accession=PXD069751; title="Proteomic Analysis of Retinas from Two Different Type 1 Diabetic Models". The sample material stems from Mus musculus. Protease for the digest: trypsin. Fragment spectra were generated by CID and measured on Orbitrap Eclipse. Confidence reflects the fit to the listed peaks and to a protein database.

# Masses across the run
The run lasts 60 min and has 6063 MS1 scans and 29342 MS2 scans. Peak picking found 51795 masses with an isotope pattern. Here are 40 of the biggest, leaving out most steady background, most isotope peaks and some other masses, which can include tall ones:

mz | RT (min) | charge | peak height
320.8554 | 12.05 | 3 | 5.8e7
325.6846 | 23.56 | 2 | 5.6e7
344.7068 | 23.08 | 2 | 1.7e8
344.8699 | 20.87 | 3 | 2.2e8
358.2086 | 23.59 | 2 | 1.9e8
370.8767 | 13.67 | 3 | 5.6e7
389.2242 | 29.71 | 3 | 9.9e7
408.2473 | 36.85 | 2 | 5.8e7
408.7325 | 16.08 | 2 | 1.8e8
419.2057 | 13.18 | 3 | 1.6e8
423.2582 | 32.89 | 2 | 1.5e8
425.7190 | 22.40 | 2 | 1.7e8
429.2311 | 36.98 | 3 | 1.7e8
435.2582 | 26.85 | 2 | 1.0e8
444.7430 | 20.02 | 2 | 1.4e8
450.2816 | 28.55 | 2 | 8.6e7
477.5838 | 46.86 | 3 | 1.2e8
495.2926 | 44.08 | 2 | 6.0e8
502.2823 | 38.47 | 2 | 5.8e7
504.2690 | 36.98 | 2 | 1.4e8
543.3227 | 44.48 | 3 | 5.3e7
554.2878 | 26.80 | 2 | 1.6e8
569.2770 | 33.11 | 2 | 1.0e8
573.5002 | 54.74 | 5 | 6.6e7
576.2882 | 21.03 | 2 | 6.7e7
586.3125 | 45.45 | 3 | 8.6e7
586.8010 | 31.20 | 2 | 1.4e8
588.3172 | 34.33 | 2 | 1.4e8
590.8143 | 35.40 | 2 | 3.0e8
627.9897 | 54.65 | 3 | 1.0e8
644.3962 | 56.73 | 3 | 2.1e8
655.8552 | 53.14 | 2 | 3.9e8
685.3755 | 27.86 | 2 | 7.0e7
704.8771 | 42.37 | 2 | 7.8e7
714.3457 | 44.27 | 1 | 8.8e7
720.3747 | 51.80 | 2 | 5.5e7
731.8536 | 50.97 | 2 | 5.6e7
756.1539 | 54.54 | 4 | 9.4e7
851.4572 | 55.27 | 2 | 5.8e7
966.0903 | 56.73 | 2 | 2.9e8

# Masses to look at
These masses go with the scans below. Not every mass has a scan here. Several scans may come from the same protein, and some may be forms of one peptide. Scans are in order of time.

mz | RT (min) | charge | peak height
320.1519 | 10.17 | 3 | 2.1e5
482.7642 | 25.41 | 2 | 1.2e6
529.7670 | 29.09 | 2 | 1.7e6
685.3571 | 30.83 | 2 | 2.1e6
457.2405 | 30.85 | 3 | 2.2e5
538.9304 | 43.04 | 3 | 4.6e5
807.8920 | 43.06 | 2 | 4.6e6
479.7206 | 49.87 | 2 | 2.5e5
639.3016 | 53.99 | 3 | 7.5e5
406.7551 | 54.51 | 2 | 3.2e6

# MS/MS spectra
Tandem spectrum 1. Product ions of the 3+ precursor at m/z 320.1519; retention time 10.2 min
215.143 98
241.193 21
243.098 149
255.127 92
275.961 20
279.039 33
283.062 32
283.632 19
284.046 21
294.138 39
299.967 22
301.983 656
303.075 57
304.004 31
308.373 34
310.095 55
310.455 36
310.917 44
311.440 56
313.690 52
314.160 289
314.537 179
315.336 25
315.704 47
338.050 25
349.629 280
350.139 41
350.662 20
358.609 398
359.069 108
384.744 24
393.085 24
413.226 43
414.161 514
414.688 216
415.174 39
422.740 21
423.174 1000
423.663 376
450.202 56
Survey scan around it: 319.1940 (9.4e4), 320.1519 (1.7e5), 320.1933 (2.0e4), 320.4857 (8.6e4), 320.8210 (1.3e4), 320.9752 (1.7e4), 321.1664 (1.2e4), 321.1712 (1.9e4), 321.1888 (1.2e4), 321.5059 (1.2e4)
Interpreted peaks:
y4	450.202
y5++ +H	294.138
y7++ +EE	423.174
b4++	255.127
b5++ +G	283.632
y6-NH3++	350.139
y7-H2O++	414.161
a2	215.143
precursor-H2O+++	314.160
ID: IEEHGSMR
Posterior probability: 0.95
From: Major urinary protein 4 (Mup4, P11590) (or a close relative)

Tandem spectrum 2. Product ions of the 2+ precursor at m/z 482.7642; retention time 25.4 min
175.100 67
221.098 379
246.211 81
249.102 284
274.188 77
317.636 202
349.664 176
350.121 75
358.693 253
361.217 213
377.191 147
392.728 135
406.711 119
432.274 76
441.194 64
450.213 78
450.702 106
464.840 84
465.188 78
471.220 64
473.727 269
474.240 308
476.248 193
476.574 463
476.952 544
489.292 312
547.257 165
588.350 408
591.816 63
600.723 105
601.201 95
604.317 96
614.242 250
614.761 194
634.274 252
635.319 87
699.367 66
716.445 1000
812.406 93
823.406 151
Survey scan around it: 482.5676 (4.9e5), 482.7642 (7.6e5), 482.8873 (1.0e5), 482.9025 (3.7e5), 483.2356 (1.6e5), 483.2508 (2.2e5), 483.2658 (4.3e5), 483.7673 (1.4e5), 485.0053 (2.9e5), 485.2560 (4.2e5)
Interpreted peaks:
y2 +VR	274.188
y3 +S	361.217
y4 +Q	489.292
y5 +V	588.350
y6++ +Q	358.693
b3 +TFQ	377.191
b4 +V	476.248
b5 +Q	604.317
y6-NH3	699.367
precursor-NH3++	474.240
ID: TFQVQSVR
Posterior probability: 0.99
From: Beta-crystallin A4 (Cryba4, Q9JJV0)

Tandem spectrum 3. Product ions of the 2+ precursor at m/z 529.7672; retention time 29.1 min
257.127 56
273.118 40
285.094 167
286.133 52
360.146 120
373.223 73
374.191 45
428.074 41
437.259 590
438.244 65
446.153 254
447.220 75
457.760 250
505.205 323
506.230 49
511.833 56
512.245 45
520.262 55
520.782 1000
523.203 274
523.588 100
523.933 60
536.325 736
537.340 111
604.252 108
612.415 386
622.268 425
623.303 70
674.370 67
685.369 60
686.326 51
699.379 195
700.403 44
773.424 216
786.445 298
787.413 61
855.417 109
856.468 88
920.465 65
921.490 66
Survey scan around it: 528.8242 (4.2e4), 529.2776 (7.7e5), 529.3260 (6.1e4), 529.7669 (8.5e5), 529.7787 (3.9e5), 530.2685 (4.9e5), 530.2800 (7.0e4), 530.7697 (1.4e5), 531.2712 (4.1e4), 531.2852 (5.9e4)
Interpreted peaks:
y4	437.259
y5 +V	536.325
y6 +Y	699.379
y7 +S	786.445
b3 +GSQ	273.118
b4 +S	360.146
b5 +Y	523.203
b6 +V	622.268
b5-H2O	505.205
b6-H2O	604.252
precursor-H2O++	520.782
internal SYVP	447.220
ID: GSQSYVPLAH
Posterior probability: 0.60
Close rivals: something unlisted (0.40)
From: Melanocyte protein PMEL (Pmel, Q60696), if the peptide is right

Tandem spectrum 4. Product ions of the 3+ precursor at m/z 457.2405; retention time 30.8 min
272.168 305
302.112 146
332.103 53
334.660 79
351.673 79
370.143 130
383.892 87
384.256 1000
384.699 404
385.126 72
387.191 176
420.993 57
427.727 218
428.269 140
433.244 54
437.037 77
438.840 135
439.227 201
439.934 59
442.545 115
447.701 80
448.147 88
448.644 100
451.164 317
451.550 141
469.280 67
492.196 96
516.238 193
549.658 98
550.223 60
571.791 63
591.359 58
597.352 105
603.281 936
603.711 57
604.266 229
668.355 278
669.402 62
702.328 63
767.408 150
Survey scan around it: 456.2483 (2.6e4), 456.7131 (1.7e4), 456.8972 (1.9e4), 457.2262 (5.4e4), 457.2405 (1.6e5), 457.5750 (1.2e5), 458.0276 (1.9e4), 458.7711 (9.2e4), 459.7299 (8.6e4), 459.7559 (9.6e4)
Interpreted peaks:
y2 +PR	272.168
y3 +D	387.191
y4 +E	516.238
y5 +S	603.281
y6 +V	702.328
y6++	351.673
y11++	571.791
b5	469.280
b6 +Q	597.352
b7 +A	668.355
b8 +V	767.408
precursor-NH3+++	451.550
internal SED	332.103
ID: LNAGLQAVSEDPR
Posterior probability: 0.99
From: Retinol-binding protein 3 (Rbp3, P49194)

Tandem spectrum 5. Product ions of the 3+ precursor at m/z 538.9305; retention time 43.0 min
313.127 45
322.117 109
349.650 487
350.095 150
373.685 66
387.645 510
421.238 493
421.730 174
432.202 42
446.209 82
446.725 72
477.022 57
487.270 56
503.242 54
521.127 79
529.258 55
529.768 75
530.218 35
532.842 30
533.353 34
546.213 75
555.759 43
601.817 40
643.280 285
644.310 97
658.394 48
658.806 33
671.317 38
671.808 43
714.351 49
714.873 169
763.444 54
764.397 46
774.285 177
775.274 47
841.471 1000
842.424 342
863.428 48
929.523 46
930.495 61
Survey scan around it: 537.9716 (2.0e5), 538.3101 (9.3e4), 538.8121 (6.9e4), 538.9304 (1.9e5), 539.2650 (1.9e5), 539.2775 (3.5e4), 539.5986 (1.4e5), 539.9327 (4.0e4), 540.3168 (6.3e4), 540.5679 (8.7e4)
Interpreted peaks:
y4	487.270
y8	841.471
y8++	421.238
b4	432.202
b5 +N	546.213
b6 +P	643.280
b3-H2O	313.127
ID: MAQTNPMPGSLGPWK
Posterior probability: 0.90
From: Beta-A3/A1 crystallin protein (Cryba1, Q9QXC6)

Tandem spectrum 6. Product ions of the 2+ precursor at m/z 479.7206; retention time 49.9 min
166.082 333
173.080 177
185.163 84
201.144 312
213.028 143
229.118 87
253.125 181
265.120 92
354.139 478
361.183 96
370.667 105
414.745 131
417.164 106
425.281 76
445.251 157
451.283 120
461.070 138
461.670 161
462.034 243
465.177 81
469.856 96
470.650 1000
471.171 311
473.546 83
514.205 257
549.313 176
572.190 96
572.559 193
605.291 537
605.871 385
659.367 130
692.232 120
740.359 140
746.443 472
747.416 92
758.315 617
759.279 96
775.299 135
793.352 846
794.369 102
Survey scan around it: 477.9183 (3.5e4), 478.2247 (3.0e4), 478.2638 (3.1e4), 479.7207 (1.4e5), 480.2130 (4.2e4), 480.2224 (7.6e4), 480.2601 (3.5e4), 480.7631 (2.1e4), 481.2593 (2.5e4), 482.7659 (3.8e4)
Interpreted peaks:
y1 +F	166.082
y4 +C(cam)ST	514.205
y6 +PF	758.315
b4	445.251
b5 +C(cam)	605.291
b7 +ST	793.352
b7 iso1	794.369
ID: TVPFC(cam)STF
Posterior probability: 0.98
From: Transketolase (Tkt, P40142)

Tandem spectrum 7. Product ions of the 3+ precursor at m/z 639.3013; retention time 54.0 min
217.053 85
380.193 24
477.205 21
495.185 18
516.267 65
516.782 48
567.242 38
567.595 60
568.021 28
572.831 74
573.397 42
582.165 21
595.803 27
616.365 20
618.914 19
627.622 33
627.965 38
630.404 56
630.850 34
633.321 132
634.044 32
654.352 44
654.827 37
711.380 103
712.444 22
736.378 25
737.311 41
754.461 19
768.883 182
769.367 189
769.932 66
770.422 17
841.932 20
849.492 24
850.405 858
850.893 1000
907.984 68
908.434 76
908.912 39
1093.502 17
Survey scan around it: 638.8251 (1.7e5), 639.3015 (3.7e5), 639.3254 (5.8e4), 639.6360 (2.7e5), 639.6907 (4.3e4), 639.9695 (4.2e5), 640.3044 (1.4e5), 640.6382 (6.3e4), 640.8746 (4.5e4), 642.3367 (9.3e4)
Interpreted peaks:
y5	616.365
y8++ +MFH	516.267
y9++ +I	572.831
y10++ +Y	654.352
y11++ +N	711.380
y12++ +D	768.883
y13++ +Y	850.405
b4	495.185
y6-NH3	736.378
y13-NH3++	841.932
precursor-H2O+++	633.321
y13++ iso1	850.893
ID: TDYDNYIMFHLINEK
Posterior probability: 0.99
From: Major urinary protein 4 (Mup4, P11590)

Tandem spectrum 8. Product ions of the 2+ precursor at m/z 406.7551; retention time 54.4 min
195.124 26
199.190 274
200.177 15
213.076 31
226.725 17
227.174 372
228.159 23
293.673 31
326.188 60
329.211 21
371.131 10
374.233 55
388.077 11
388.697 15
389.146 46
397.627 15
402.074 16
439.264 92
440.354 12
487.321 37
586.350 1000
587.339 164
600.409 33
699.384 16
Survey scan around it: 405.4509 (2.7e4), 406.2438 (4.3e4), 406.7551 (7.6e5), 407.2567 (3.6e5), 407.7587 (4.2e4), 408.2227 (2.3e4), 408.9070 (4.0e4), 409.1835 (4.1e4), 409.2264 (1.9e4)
Interpreted peaks:
y3 +LGH	326.188
y4 +I	439.264
y5 +F	586.350
y5++	293.673
b2 +LL	227.174
b3 +F	374.233
b4 +I	487.321
b5 +L	600.409
ID: LLFILGH
Posterior probability: 0.95
From: Odorant-binding protein 1a (Obp1a, Q9D3H2)

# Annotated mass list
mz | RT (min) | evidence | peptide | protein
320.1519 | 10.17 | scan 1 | IEEHGSMR | Mup4 (or a close relative)
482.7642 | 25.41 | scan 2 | TFQVQSVR | Cryba4
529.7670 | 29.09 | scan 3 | GSQSYVPLAH (uncertain) | Pmel, if the peptide is right
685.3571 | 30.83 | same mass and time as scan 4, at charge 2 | LNAGLQAVSEDPR | Rbp3
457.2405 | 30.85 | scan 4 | LNAGLQAVSEDPR | Rbp3
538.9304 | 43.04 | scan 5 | MAQTNPMPGSLGPWK | Cryba1
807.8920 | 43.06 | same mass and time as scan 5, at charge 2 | MAQTNPMPGSLGPWK | Cryba1
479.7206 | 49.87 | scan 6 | TVPFC(cam)STF | Tkt
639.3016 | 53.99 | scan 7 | TDYDNYIMFHLINEK | Mup4
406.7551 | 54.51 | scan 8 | LLFILGH | Obp1a

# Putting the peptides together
- Scans 1 and 7: 2 peptides of Major urinary protein 4 (Mup4, P11590). These scans cover residues 48-55 and 111-125 of its 178 residues. 1 of the peptides could also come from a close relative.